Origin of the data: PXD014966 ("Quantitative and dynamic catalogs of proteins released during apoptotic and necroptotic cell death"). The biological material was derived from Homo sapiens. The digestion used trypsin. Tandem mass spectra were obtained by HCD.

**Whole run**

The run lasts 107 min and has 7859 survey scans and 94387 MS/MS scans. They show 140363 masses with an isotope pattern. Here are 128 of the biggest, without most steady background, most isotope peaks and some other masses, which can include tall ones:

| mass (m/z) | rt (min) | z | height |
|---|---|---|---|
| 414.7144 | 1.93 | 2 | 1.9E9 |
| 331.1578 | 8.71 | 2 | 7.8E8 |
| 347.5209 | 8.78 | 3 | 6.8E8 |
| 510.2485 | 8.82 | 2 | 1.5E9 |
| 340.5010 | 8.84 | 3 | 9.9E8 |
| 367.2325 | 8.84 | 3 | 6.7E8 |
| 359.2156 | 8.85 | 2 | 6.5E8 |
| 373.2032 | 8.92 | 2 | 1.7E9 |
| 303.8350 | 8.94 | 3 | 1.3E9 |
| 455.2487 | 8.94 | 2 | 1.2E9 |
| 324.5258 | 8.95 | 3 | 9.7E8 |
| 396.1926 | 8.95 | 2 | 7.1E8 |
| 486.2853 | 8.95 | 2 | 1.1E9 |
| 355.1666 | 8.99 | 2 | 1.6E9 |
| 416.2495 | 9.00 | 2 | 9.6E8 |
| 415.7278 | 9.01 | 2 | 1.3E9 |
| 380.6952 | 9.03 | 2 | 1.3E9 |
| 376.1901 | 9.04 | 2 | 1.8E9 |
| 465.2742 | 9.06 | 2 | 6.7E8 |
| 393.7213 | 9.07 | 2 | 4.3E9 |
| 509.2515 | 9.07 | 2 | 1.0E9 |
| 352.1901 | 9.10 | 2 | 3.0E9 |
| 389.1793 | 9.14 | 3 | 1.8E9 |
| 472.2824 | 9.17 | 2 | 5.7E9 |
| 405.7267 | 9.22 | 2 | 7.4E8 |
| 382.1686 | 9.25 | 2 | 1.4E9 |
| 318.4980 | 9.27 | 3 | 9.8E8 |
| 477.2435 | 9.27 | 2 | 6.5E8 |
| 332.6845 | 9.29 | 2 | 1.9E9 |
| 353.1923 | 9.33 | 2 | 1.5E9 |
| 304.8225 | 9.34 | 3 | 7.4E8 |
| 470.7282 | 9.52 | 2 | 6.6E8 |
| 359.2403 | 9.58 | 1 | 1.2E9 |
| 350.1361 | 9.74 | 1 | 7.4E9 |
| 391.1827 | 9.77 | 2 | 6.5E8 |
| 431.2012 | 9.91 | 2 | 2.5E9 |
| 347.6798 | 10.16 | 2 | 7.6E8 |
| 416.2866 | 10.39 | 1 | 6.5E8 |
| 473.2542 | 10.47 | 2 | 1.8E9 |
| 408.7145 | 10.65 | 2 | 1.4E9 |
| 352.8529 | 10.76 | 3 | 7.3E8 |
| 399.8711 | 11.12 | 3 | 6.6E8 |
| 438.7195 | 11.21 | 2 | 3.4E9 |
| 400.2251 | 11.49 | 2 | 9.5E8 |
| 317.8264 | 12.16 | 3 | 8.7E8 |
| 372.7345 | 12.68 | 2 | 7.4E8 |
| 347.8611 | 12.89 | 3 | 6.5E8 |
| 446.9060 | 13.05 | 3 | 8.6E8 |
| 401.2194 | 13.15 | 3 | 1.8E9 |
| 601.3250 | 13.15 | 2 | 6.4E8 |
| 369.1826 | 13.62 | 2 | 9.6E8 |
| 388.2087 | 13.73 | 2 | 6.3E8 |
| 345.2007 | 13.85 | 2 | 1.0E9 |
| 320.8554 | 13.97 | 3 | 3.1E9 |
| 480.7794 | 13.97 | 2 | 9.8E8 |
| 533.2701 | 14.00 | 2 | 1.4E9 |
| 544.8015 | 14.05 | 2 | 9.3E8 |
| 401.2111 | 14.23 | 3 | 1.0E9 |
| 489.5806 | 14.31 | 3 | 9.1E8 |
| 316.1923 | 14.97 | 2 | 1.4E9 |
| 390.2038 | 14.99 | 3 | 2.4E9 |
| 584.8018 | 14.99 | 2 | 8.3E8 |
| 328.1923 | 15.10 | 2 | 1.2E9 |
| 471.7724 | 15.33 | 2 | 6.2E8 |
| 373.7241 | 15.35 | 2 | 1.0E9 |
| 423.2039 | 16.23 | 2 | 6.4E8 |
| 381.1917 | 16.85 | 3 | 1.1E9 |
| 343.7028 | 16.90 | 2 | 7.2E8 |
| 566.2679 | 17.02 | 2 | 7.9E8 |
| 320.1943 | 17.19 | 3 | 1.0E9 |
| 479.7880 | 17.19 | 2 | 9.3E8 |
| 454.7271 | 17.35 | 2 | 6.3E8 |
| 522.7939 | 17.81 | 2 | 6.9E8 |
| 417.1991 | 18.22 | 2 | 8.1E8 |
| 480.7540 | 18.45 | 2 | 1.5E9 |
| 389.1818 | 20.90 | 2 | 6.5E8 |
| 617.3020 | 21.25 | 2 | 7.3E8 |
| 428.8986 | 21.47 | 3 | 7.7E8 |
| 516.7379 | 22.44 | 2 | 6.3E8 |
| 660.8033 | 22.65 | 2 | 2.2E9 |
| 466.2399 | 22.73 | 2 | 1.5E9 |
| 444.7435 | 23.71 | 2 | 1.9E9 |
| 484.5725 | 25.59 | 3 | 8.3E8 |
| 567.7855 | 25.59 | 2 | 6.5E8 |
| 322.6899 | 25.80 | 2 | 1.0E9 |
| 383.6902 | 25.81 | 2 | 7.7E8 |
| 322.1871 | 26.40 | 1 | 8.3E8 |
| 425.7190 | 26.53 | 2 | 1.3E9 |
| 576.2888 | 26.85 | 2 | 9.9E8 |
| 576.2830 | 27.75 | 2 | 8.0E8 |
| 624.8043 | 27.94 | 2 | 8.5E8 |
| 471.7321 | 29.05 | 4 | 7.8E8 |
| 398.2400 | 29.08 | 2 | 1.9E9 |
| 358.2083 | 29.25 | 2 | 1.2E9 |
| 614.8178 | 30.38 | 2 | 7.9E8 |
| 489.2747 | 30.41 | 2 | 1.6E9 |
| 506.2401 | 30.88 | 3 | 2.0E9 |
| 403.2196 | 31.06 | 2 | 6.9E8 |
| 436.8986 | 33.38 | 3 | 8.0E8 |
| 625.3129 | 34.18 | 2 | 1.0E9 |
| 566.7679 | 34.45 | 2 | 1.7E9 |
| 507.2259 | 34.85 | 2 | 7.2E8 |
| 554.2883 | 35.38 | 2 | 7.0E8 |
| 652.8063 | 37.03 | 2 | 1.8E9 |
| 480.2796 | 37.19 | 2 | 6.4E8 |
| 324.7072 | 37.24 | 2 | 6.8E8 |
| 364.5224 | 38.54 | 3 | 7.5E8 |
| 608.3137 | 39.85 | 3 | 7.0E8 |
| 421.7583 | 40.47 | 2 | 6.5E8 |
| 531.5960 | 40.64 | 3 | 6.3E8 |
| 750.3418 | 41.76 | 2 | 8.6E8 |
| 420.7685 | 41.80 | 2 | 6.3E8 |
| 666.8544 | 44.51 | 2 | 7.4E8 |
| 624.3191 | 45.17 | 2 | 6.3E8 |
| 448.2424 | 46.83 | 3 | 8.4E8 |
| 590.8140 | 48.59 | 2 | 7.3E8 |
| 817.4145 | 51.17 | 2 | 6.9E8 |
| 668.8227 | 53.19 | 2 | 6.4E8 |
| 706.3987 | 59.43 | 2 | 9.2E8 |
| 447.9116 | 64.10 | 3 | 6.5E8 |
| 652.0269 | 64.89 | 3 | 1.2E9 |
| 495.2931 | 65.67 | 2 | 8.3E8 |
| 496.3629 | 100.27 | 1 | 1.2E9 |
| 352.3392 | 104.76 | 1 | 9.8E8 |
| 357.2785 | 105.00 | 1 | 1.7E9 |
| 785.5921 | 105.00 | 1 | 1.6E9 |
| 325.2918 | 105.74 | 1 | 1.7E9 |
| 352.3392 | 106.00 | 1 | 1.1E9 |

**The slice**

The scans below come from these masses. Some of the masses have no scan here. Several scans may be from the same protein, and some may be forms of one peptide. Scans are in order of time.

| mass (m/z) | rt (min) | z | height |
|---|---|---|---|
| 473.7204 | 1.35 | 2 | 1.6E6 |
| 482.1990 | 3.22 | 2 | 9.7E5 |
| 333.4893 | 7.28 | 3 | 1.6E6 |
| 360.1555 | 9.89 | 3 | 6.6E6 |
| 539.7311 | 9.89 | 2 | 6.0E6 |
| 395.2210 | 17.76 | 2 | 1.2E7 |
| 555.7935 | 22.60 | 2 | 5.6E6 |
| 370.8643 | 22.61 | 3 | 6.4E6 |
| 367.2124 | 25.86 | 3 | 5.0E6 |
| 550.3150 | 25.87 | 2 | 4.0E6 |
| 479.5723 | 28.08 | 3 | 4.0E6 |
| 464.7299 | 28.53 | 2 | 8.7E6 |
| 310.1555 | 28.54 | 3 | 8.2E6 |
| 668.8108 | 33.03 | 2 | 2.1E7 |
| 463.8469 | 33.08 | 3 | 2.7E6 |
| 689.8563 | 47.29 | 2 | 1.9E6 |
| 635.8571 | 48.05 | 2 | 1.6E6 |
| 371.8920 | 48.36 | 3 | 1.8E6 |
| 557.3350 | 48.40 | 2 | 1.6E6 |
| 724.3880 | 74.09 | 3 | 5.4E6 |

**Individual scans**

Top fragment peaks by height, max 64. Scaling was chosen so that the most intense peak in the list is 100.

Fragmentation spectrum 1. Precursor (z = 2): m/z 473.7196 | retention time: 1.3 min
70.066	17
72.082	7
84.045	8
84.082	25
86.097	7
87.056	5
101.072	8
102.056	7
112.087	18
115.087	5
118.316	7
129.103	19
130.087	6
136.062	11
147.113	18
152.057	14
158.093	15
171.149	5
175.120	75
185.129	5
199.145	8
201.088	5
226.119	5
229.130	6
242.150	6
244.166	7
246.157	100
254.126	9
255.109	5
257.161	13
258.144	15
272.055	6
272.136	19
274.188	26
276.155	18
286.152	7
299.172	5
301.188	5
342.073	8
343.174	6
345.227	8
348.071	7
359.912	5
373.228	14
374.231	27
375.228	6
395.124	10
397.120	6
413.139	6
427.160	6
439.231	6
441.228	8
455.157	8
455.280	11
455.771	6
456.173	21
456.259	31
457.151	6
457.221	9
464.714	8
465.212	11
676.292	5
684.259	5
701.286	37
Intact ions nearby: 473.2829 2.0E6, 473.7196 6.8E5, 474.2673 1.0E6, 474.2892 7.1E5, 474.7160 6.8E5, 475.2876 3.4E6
Marked peaks: 175.12 [y(1) +R], 246.16 [y(2) +A], 676.29 [y(6)], 457.22 [b(4)], 701.29 [b(6) +ED], 158.09 [y(1)-NH3], 229.13 [y(2)-NH3], 343.17 [y(3)-H2O], 254.13 [b(2)-NH3], 684.26 [b(6)-NH3], 87.06 [a(1)], 464.71 [prec-H2O++], 465.21 [prec-NH3++], 84.05 [immonium E-H2O], 102.06 [immonium E], 112.09 [immonium R-NH3]
Candidate: NRADEDAR (confident)
Source protein: Nuclear pore complex protein Nup205 (NUP205, Q92621)

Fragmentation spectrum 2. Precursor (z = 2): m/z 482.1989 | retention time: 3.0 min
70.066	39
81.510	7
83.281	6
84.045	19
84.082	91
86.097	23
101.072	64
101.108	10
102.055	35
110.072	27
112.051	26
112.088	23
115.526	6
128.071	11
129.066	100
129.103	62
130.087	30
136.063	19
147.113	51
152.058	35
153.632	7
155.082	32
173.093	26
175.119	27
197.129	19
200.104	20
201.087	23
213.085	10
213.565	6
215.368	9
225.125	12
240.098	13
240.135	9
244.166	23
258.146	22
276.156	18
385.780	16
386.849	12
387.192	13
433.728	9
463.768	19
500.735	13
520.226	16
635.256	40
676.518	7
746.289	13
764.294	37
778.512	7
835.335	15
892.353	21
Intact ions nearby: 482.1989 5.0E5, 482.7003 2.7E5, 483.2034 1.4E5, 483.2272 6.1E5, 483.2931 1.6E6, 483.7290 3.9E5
Marked peaks: 147.11 [y(1) +K], 276.16 [y(2) +E], 520.23 [y(4) +DE], 635.26 [y(5) +D], 764.29 [y(6) +E], 835.34 [y(7) +A], 892.35 [y(8) +G], 129.07 [b(2) +AG], 200.10 [b(3) +A], 129.10 [y(1)-H2O], 130.09 [y(1)-NH3], 258.15 [y(2)-H2O], 387.19 [y(3)-H2O], 746.29 [y(6)-H2O], 101.07 [a(2)], 84.05 [immonium E-H2O], 84.08 [immonium K-NH3], 101.11 [immonium K], 102.06 [immonium E]
Candidate: AGAEDDEEK (confident)
Source protein: Zinc finger CCCH domain-containing protein 18 (ZC3H18, Q86VM9)

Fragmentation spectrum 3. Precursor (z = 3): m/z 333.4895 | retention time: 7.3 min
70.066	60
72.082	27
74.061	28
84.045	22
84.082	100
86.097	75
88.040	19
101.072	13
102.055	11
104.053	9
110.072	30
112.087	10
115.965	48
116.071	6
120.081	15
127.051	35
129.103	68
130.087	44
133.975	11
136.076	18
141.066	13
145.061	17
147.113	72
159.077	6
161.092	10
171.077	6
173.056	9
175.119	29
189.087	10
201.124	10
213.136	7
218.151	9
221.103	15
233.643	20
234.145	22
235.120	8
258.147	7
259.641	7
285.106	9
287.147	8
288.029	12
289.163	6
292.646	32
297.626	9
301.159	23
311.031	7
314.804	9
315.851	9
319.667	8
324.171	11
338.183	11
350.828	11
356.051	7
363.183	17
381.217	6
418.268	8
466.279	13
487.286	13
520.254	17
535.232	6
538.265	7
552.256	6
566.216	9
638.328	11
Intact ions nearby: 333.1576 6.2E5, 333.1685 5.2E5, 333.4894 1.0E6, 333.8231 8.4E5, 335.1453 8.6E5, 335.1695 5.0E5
Marked peaks: 147.11 [y(1) +K], 74.06 [y(1)++], 466.28 [y(3) +YR], 233.64 [y(3)++], 638.33 [y(5) +GD], 319.67 [y(5)++], 363.18 [y(6)++ +S], 173.06 [b(2) +GD], 129.10 [y(1)-H2O], 130.09 [y(1)-NH3], 145.06 [a(2)], 84.08 [immonium K-NH3], 88.04 [immonium D], 112.09 [immonium R-NH3], 136.08 [immonium Y]
Candidate: GDTSGDYRK (confident)
Source protein: Annexin A11 (ANXA11, P50995) (or a close relative)

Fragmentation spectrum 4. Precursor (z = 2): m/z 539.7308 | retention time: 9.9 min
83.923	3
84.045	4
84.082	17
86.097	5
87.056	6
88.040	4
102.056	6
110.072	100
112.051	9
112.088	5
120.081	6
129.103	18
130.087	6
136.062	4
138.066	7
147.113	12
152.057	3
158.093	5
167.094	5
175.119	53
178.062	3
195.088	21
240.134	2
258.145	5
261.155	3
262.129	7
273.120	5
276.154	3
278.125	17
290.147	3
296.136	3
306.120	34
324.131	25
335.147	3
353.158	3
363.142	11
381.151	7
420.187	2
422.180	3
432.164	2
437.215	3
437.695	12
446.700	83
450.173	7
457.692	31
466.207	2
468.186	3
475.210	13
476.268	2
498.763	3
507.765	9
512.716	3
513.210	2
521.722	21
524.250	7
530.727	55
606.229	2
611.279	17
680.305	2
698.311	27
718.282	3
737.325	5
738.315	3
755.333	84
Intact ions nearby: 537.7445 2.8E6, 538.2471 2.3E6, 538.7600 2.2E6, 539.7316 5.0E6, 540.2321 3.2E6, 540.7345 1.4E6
Marked peaks: 175.12 [y(1) +R], 290.15 [y(2) +D], 437.22 [y(3) +F], 524.25 [y(4) +S], 611.28 [y(5) +S], 698.31 [y(6) +S], 755.33 [y(7) +G], 446.70 [y(8)++ +H], 475.21 [y(9)++ +G], 324.13 [b(3) +EGH], 381.15 [b(4) +G], 468.19 [b(5) +S], 158.09 [y(1)-NH3], 273.12 [y(2)-NH3], 420.19 [y(3)-NH3], 680.31 [y(6)-H2O], 737.33 [y(7)-H2O], 437.70 [y(8)-H2O++], 466.21 [y(9)-H2O++], 306.12 [b(3)-H2O], 363.14 [b(4)-H2O], 450.17 [b(5)-H2O], 102.06 [a(1)], 296.14 [a(3)], 353.16 [a(4)], 530.73 [prec-H2O++], 167.09 [int. GH-CO], 195.09 [int. GH], 84.05 [immonium E-H2O], 88.04 [immonium D], 110.07 [immonium H], 112.09 [immonium R-NH3], 120.08 [immonium F]
Candidate: EGHGSSSFDR (confident)
Source protein: Pre-mRNA-splicing factor 38B (PRPF38B, Q5VTL8)

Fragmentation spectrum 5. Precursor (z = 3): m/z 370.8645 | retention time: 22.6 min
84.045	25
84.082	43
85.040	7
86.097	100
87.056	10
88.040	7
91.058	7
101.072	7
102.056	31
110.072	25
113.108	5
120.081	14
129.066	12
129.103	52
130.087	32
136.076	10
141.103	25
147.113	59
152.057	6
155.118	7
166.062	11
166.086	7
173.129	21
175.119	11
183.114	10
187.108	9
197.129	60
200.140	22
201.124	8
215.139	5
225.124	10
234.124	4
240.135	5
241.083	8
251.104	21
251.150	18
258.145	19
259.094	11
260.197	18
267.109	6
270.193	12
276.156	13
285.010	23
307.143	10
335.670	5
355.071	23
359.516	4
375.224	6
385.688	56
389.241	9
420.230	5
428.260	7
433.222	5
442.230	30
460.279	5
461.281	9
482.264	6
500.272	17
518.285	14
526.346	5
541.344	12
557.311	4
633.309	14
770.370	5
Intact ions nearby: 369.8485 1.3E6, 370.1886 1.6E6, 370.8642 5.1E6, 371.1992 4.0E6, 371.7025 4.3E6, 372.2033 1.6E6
Marked peaks: 147.11 [y(1) +K], 276.16 [y(2) +E], 375.22 [y(3) +V], 633.31 [y(5) +EE], 770.37 [y(6) +H], 385.69 [y(6)++], 442.23 [y(7)++ +I], 129.10 [y(1)-H2O], 130.09 [y(1)-NH3], 258.15 [y(2)-H2O], 433.22 [y(7)-H2O++], 87.06 [a(1)], 200.14 [a(2)], 84.05 [immonium E-H2O], 84.08 [immonium K-NH3], 86.10 [immonium L/I], 102.06 [immonium E], 110.07 [immonium H]
Candidate: NIIHEEVEK (confident)
Source protein: Interferon-induced GTP-binding protein Mx2 (MX2, P20592)

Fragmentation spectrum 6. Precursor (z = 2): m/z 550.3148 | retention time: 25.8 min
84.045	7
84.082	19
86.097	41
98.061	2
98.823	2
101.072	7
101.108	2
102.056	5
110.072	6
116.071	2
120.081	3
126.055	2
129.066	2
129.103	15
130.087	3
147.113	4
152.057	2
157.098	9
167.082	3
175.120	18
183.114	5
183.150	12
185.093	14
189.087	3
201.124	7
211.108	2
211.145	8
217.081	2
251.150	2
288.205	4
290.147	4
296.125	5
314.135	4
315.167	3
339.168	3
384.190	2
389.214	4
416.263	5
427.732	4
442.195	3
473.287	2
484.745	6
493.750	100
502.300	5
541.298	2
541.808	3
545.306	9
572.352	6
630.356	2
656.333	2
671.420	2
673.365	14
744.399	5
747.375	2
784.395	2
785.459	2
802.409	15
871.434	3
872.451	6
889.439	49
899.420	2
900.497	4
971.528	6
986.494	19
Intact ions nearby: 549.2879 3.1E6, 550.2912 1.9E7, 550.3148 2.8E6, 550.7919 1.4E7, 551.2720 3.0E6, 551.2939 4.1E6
Marked peaks: 175.12 [y(1) +R], 473.29 [y(4) +NIA], 572.35 [y(5) +V], 671.42 [y(6) +V], 785.46 [y(7) +N], 900.50 [y(8) +D], 971.53 [y(9) +A], 315.17 [b(3) +KAD], 183.11 [b(2)-NH3], 101.11 [a(1)], 541.81 [prec-NH3++], 84.08 [immonium K-NH3], 86.10 [immonium L/I]
Candidate: KADNVVNIAR (confident)
Source protein: Nuclear pore complex protein Nup205 (NUP205, Q92621)
Probably co-isolated: IPSEQEQLR, charge 2, m/z 550.29; its peaks: 211.15 [b(2)], 288.21 [y(2)], 416.26 [y(3)], 545.31 [y(4)], 673.37 [y(5)], 802.41 [y(6)], 889.44 [y(7)], 986.49 [y(8)]

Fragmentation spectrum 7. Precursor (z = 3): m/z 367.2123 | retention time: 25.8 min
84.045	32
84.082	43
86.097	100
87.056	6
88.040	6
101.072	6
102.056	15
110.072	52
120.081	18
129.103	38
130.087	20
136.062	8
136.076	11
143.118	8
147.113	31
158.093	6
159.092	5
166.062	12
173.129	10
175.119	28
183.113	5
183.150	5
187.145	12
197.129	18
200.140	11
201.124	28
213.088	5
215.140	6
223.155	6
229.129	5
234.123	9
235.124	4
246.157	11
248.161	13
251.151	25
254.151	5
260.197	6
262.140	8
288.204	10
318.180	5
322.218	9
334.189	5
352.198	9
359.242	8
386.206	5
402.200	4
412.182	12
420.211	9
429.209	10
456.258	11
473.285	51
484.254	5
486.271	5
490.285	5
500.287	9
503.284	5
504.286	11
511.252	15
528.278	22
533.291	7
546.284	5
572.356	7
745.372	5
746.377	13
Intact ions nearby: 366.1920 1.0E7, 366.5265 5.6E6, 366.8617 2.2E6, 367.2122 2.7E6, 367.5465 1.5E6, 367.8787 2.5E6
The same neutral mass as scan 6, in a different charge state and at about the same time. Recurring here: scan 6's y(1), y(4) and y(5).
Marked peaks: 175.12 [y(1) +R], 246.16 [y(2) +A], 359.24 [y(3) +I], 473.29 [y(4) +N], 572.36 [y(5) +V], 486.27 [y(9)++], 200.14 [b(2) +KA], 429.21 [b(4) +DN], 528.28 [b(5) +V], 158.09 [y(1)-NH3], 229.13 [y(2)-NH3], 456.26 [y(4)-NH3], 183.11 [b(2)-NH3], 412.18 [b(4)-NH3], 511.25 [b(5)-NH3], 500.29 [a(5)], 84.08 [immonium K-NH3], 86.10 [immonium L/I], 87.06 [immonium N], 88.04 [immonium D]
Candidate: KADNVVNIAR (confident)
Source protein: Nuclear pore complex protein Nup205 (NUP205, Q92621)
Probably co-isolated: TLHPDLGTDK, charge 3, m/z 366.19; its peaks: 147.11 [y(1)], 215.14 [b(2)], 262.14 [y(2)], 352.20 [b(3)], 420.21 [y(4)], 533.29 [y(5)], 745.37 [y(7)]

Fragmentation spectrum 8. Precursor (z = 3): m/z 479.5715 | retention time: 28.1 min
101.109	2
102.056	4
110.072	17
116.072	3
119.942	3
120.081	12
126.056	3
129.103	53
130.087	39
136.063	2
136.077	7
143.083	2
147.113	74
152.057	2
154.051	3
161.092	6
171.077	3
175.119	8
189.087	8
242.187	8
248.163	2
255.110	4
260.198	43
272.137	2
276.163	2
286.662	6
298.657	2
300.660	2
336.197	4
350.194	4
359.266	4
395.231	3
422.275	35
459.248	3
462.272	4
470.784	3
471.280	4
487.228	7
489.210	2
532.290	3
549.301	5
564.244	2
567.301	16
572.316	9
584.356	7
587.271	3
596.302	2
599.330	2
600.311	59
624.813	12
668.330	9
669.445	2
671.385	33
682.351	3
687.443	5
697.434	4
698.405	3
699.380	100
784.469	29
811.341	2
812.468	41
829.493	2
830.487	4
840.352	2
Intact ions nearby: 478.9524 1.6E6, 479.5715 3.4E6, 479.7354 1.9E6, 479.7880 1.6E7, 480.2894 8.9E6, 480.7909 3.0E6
Marked peaks: 175.12 [y(1) +R], 462.27 [y(4) +SVT], 549.30 [y(5) +S], 567.30 [y(10)++], 624.81 [y(11)++ +D], 668.33 [y(12)++ +S], 189.09 [b(2) +TS], 171.08 [b(2)-H2O], 161.09 [a(2)], 102.06 [immonium E]
Candidate: TSDLRDEASSVTR (fairly confident)
Source protein: Zinc finger CCCH domain-containing protein 18 (ZC3H18, Q86VM9)

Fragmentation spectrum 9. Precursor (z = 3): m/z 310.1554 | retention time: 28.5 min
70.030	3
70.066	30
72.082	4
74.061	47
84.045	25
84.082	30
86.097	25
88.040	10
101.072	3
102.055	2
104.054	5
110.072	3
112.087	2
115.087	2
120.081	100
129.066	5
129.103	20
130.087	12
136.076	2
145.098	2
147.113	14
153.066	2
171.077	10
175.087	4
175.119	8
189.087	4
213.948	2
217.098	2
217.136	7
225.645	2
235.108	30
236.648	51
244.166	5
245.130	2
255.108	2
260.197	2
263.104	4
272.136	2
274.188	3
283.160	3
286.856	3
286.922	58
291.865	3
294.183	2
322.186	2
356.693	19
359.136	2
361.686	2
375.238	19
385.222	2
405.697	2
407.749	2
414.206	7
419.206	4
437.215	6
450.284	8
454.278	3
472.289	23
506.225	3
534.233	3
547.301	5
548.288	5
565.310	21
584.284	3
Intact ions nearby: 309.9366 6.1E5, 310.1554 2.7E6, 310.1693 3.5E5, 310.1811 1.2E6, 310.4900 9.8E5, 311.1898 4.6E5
Marked peaks: 147.11 [y(1) +K], 74.06 [y(1)++], 294.18 [y(2) +F], 450.28 [y(3) +R], 225.65 [y(3)++], 565.31 [y(4) +D], 283.16 [y(4)++], 356.69 [y(5)++ +F], 414.21 [y(6)++ +D], 129.10 [y(1)-H2O], 130.09 [y(1)-NH3], 547.30 [y(4)-H2O], 548.29 [y(4)-NH3], 405.70 [y(6)-NH3++], 189.09 [a(2)], 419.21 [int. FDR], 534.23 [int. DFDR], 84.08 [immonium K-NH3], 88.04 [immonium D], 112.09 [immonium R-NH3], 120.08 [immonium F]
Candidate: TDFDRFK (confident)
Source protein: Large ribosomal subunit protein eL14 (RPL14, P50914)

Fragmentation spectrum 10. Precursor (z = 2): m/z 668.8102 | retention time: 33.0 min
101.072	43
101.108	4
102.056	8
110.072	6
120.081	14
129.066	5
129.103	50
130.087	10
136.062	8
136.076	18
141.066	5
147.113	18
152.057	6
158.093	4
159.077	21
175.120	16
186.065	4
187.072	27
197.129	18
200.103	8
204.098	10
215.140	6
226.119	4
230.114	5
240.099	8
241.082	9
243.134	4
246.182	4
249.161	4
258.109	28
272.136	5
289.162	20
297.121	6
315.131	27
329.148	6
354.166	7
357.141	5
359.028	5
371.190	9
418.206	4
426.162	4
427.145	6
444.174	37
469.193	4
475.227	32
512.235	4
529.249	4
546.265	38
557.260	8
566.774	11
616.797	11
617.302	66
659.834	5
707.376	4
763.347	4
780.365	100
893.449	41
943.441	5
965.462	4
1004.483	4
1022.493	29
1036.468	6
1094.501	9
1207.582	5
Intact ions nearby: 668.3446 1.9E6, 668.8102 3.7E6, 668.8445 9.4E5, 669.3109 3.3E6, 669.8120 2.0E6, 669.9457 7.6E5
Marked peaks: 175.12 [y(1) +R], 289.16 [y(2) +N], 418.21 [y(3) +E], 475.23 [y(4) +G], 546.27 [y(5) +A], 617.30 [y(6) +A], 780.37 [y(7) +Y], 893.45 [y(8) +L], 1022.49 [y(9) +E], 187.07 [b(2) +DA], 315.13 [b(3) +Q], 444.17 [b(4) +E], 557.26 [b(5) +L], 158.09 [y(1)-NH3], 272.14 [y(2)-NH3], 1004.48 [y(9)-H2O], 566.77 [y(10)-H2O++], 297.12 [b(3)-H2O], 426.16 [b(4)-H2O], 427.15 [b(4)-NH3], 159.08 [a(2)], 129.07 [int. AG], 200.10 [int. AQ], 215.14 [int. EL-CO], 230.11 [int. QE-CO], 240.10 [int. QE-H2O], 243.13 [int. EL], 258.11 [int. QE], 329.15 [int. AQE], 371.19 [int. QEL], 101.07 [immonium Q], 102.06 [immonium E], 136.08 [immonium Y]
Candidate: DAQELYAAGENR (confident)
Source protein: Annexin A11 (ANXA11, P50995)
Probably co-isolated: KLEEEGEQFVK, charge 2, m/z 668.34; its peaks: 147.11 [y(1)], 246.18 [y(2)], 707.38 [y(6)], 943.44 [b(8)], 965.46 [y(8)], 1094.50 [y(9)], 1207.58 [y(10)]

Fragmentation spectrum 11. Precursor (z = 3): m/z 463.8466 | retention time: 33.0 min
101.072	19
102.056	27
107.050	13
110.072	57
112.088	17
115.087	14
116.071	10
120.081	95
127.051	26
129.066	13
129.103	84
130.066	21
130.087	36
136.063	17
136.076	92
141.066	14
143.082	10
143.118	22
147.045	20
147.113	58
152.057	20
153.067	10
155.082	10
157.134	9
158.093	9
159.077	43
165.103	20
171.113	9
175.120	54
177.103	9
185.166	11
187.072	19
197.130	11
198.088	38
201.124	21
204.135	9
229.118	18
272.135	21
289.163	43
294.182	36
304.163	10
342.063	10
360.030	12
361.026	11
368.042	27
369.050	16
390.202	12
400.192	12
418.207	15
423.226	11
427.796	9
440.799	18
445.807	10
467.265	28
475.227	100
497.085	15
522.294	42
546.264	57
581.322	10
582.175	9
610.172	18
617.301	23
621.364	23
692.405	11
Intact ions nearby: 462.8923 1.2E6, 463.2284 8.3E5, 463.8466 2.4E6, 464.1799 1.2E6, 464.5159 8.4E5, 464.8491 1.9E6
Relative to scan 10, this peptide measures about 52.91 Da heavier. Shared peaks include that scan's y(1), y(2), y(3), y(4), y(5) and y(6). Shifted by that mass: that scan's b(3) to 368.04, b(4) to 497.09, b(5) to 610.17.
Marked peaks: 175.12 [y(1) +R], 289.16 [y(2) +N], 418.21 [y(3) +E], 475.23 [y(4) +G], 546.26 [y(5) +A], 617.30 [y(6) +A], 368.04 [b(3) +D(+52.91)AQ], 497.09 [b(4) +E], 610.17 [b(5) +L], 158.09 [y(1)-NH3], 272.14 [y(2)-NH3], 400.19 [y(3)-H2O], 582.18 [a(5)], 101.07 [immonium Q], 102.06 [immonium E], 112.09 [immonium R-NH3], 136.08 [immonium Y]
Candidate: DAQELYAAGENR and an iron(III) ion in place of three protons (+52.911 Da), position not fixed by the fragments (fairly confident)
Source protein: Annexin A11 (ANXA11, P50995)

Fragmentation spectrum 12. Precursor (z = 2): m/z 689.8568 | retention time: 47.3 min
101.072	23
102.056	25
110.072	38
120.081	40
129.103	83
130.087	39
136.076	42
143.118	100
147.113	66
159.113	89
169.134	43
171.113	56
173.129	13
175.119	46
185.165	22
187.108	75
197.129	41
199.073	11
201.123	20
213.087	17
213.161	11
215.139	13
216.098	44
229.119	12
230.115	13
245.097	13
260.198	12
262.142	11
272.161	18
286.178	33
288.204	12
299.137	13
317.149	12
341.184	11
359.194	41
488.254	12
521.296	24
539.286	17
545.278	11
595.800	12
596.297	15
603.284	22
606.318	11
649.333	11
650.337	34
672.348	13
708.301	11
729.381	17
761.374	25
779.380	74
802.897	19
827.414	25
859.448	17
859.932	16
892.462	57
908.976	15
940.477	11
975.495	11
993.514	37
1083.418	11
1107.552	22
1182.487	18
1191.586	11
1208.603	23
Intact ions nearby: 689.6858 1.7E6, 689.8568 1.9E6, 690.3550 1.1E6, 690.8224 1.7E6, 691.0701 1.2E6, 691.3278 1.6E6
Marked peaks: 147.11 [y(1) +K], 260.20 [y(2) +L], 521.30 [y(5) +SSS], 650.34 [y(6) +E], 779.38 [y(7) +E], 892.46 [y(8) +L], 993.51 [y(9) +T], 1107.55 [y(10) +N], 1208.60 [y(11) +T], 171.11 [b(2) +GI], 272.16 [b(3) +T], 729.38 [b(7)], 129.10 [y(1)-H2O], 130.09 [y(1)-NH3], 761.37 [y(7)-H2O], 975.50 [y(9)-H2O], 488.25 [y(9)-H2O++], 545.28 [y(10)-H2O++], 1191.59 [y(11)-NH3], 595.80 [y(11)-H2O++], 596.30 [y(11)-NH3++], 143.12 [a(2)], 299.14 [int. TNT-H2O], 317.15 [int. TNT], 102.06 [immonium E]
Candidate: GITNTLEESSSLK (confident)
Source protein: DNA excision repair protein ERCC-5 (ERCC5, P28715)

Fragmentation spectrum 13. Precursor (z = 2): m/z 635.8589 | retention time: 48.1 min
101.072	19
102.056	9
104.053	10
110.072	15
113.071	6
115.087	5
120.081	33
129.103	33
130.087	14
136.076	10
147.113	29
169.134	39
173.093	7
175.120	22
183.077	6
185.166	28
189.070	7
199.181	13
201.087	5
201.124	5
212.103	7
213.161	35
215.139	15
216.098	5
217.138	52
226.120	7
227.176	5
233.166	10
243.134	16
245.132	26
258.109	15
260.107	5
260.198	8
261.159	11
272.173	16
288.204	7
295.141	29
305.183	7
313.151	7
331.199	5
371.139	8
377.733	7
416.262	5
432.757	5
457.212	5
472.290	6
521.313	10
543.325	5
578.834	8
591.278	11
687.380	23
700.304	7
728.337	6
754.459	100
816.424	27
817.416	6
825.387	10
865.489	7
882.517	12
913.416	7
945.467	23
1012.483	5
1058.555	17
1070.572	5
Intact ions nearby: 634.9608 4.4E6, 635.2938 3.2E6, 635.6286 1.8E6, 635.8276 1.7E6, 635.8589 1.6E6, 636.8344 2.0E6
Marked peaks: 175.12 [y(1) +R], 272.17 [y(2) +P], 472.29 [y(4) +TV], 543.33 [y(5) +A], 687.38 [y(7) +GS], 816.42 [y(8) +E], 945.47 [y(9) +E], 1058.56 [y(10) +L], 213.16 [b(2) +VL], 185.17 [a(2)], 216.10 [int. GSA], 102.06 [immonium E]
Candidate: VLLEEGSATVPR (fairly confident)
Source protein: Interferon-induced GTP-binding protein Mx2 (MX2, P20592)
Probably co-isolated: IMLFTNEDNPHGNDSAK, charge 3, m/z 634.96; its peaks: 147.11 [y(1)], 245.13 [b(2)], 305.18 [y(3)], 591.28 [y(6)], 728.34 [y(7)], 825.39 [y(8)]

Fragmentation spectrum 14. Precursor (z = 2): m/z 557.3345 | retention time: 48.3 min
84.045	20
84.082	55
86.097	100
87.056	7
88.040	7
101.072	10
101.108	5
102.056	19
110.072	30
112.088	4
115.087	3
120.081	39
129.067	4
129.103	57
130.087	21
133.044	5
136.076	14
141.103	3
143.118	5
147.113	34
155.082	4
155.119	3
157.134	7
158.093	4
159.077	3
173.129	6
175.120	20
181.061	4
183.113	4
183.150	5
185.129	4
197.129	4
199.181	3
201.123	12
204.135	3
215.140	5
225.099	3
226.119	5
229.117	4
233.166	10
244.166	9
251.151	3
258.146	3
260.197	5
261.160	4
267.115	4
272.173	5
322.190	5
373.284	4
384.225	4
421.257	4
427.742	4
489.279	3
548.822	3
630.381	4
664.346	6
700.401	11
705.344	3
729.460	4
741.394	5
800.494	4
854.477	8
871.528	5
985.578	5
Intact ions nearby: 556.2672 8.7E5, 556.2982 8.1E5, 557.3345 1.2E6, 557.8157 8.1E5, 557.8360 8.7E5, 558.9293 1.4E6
Marked peaks: 147.11 [y(1) +K], 260.20 [y(2) +L], 373.28 [y(3) +L], 729.46 [y(7)], 800.49 [y(8) +A], 871.53 [y(9) +A], 985.58 [y(10) +N], 741.39 [b(8)], 854.48 [b(9) +L], 427.74 [b(9)++], 129.10 [y(1)-H2O], 130.09 [y(1)-NH3], 226.12 [b(2)-NH3], 101.11 [a(1)], 548.82 [prec-NH3++], 84.08 [immonium K-NH3], 86.10 [immonium L/I], 87.06 [immonium N], 88.04 [immonium D]
Candidate: KNAAGALDLLK (confident)
Source protein: Transcription elongation factor A protein 1 (TCEA1, P23193)

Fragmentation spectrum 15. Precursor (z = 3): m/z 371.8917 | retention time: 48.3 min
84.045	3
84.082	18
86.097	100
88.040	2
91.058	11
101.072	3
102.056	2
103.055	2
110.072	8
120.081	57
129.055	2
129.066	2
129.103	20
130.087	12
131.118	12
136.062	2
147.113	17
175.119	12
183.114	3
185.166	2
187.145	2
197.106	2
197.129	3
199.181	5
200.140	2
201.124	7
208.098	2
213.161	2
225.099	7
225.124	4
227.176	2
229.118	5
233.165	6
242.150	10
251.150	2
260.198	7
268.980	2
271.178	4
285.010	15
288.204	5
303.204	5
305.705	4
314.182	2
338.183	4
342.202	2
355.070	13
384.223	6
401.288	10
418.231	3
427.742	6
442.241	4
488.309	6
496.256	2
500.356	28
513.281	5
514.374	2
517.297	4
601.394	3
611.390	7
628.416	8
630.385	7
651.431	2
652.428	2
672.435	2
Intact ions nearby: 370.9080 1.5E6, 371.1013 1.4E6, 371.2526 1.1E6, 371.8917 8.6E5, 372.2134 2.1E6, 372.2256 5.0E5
The same neutral mass as scan 14, in a different charge state and at about the same time. Shared peaks include that scan's b(9)++, y(1) and y(2).
Marked peaks: 147.11 [y(1) +K], 260.20 [y(2) +L], 187.15 [y(3)++ +L], 488.31 [y(4) +D], 601.39 [y(5) +L], 672.44 [y(6) +A], 314.18 [b(3) +KNA], 442.24 [b(5) +AG], 513.28 [b(6) +A], 427.74 [b(9)++ +LDL], 129.10 [y(1)-H2O], 130.09 [y(1)-NH3], 496.26 [b(6)-NH3], 242.15 [int. GAL], 342.20 [int. LDL], 84.08 [immonium K-NH3], 86.10 [immonium L/I], 88.04 [immonium D]
Candidate: KNAAGALDLLK (confident)
Source protein: Transcription elongation factor A protein 1 (TCEA1, P23193)
Probably co-isolated: FLSHLVDGVK, charge 3, m/z 372.21; its peaks: 303.20 [y(3)], 418.23 [y(4)], 517.30 [y(5)], 630.39 [y(6)]

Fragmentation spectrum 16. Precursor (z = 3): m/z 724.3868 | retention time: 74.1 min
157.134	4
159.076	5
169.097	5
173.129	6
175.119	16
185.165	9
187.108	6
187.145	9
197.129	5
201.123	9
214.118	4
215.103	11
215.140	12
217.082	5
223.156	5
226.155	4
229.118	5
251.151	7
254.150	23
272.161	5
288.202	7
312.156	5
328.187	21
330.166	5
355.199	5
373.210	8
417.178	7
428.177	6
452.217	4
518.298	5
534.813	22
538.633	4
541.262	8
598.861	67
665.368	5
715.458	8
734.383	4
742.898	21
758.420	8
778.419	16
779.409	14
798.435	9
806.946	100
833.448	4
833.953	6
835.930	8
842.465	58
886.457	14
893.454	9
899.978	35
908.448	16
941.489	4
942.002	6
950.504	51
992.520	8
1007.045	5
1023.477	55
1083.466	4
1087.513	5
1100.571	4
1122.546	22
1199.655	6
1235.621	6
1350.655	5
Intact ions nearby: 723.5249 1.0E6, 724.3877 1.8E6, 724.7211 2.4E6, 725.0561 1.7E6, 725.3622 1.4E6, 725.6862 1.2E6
Marked peaks: 598.86 [y(10)++], 758.42 [y(13)++ +GFD], 806.95 [y(14)++ +P], 842.47 [y(15)++ +A], 899.98 [y(16)++ +D], 950.50 [y(17)++ +T], 1007.05 [y(18)++ +I], 159.08 [b(2) +GT], 272.16 [b(3) +I], 373.21 [b(4) +T], 798.44 [y(14)-NH3++], 833.95 [y(15)-NH3++], 941.49 [y(17)-H2O++], 254.15 [b(3)-H2O], 355.20 [b(4)-H2O], 541.26 [b(6)-H2O], 169.10 [int. AP], 187.15 [int. TI-CO], 197.13 [int. TI-H2O], 201.12 [int. EV-CO], 215.14 [int. TI], 217.08 [int. TD], 229.12 [int. EV], 312.16 [int. ITD-H2O], 330.17 [int. ITD], 417.18 [int. PGFD]
Candidate: GTITDAPGFDPLRDAEVLRK (fairly confident)
Source protein: Annexin A11 (ANXA11, P50995)
Probably co-isolated: VDLVDENFTELR, charge 2, m/z 725.37; its peaks: 175.12 [y(1)], 215.10 [b(2)], 288.20 [y(2)], 328.19 [b(3)], 518.30 [y(4)], 665.37 [y(5)], 779.41 [y(6)], 908.45 [y(7)], 1023.48 [y(8)], 1122.55 [y(9)], 1350.66 [y(11)]

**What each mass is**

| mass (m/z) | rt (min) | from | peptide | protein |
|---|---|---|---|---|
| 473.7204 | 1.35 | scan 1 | NRADEDAR | NUP205 |
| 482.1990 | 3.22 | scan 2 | AGAEDDEEK | ZC3H18 |
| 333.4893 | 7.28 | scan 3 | GDTSGDYRK | ANXA11 (or a close relative) |
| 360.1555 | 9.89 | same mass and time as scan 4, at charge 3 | EGHGSSSFDR | PRPF38B |
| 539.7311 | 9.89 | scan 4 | EGHGSSSFDR | PRPF38B |
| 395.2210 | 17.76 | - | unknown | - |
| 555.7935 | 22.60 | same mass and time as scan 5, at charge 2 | NIIHEEVEK | MX2 |
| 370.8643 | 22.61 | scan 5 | NIIHEEVEK | MX2 |
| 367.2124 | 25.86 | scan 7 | KADNVVNIAR | NUP205 |
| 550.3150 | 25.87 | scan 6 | KADNVVNIAR | NUP205 |
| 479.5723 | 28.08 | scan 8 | TSDLRDEASSVTR | ZC3H18 |
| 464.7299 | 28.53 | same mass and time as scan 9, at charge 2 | TDFDRFK | RPL14 |
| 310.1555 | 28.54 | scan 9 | TDFDRFK | RPL14 |
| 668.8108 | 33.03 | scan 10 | DAQELYAAGENR | ANXA11 |
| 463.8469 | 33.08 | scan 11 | DAQELYAAGENR, carrying an iron(III) ion in place of three protons (+52.911 Da) at an undetermined site | ANXA11 |
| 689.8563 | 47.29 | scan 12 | GITNTLEESSSLK | ERCC5 |
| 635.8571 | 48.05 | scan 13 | VLLEEGSATVPR | MX2 |
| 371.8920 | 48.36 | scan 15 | KNAAGALDLLK | TCEA1 |
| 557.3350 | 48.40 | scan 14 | KNAAGALDLLK | TCEA1 |
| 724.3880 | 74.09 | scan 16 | GTITDAPGFDPLRDAEVLRK | ANXA11 |

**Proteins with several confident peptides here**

- Scans 1, 6 and 7: 2 peptides of Nuclear pore complex protein Nup205 (NUP205, Q92621). These scans cover residues 412-419 and 892-901 of its 2012 residues.
- Scans 2 and 8: 2 peptides of Zinc finger CCCH domain-containing protein 18 (ZC3H18, Q86VM9). These scans cover residues 109-121 and 150-158 of its 953 residues.
- Scans 3, 10, 11 and 16: 3 peptides of Annexin A11 (ANXA11, P50995). These scans cover residues 192-211, 360-371 and 487-495 of its 505 residues. 1 of the peptides could also come from a close relative.
- Scans 5 and 13: 2 peptides of Interferon-induced GTP-binding protein Mx2 (MX2, P20592). These scans cover residues 358-369 and 474-482 of its 715 residues.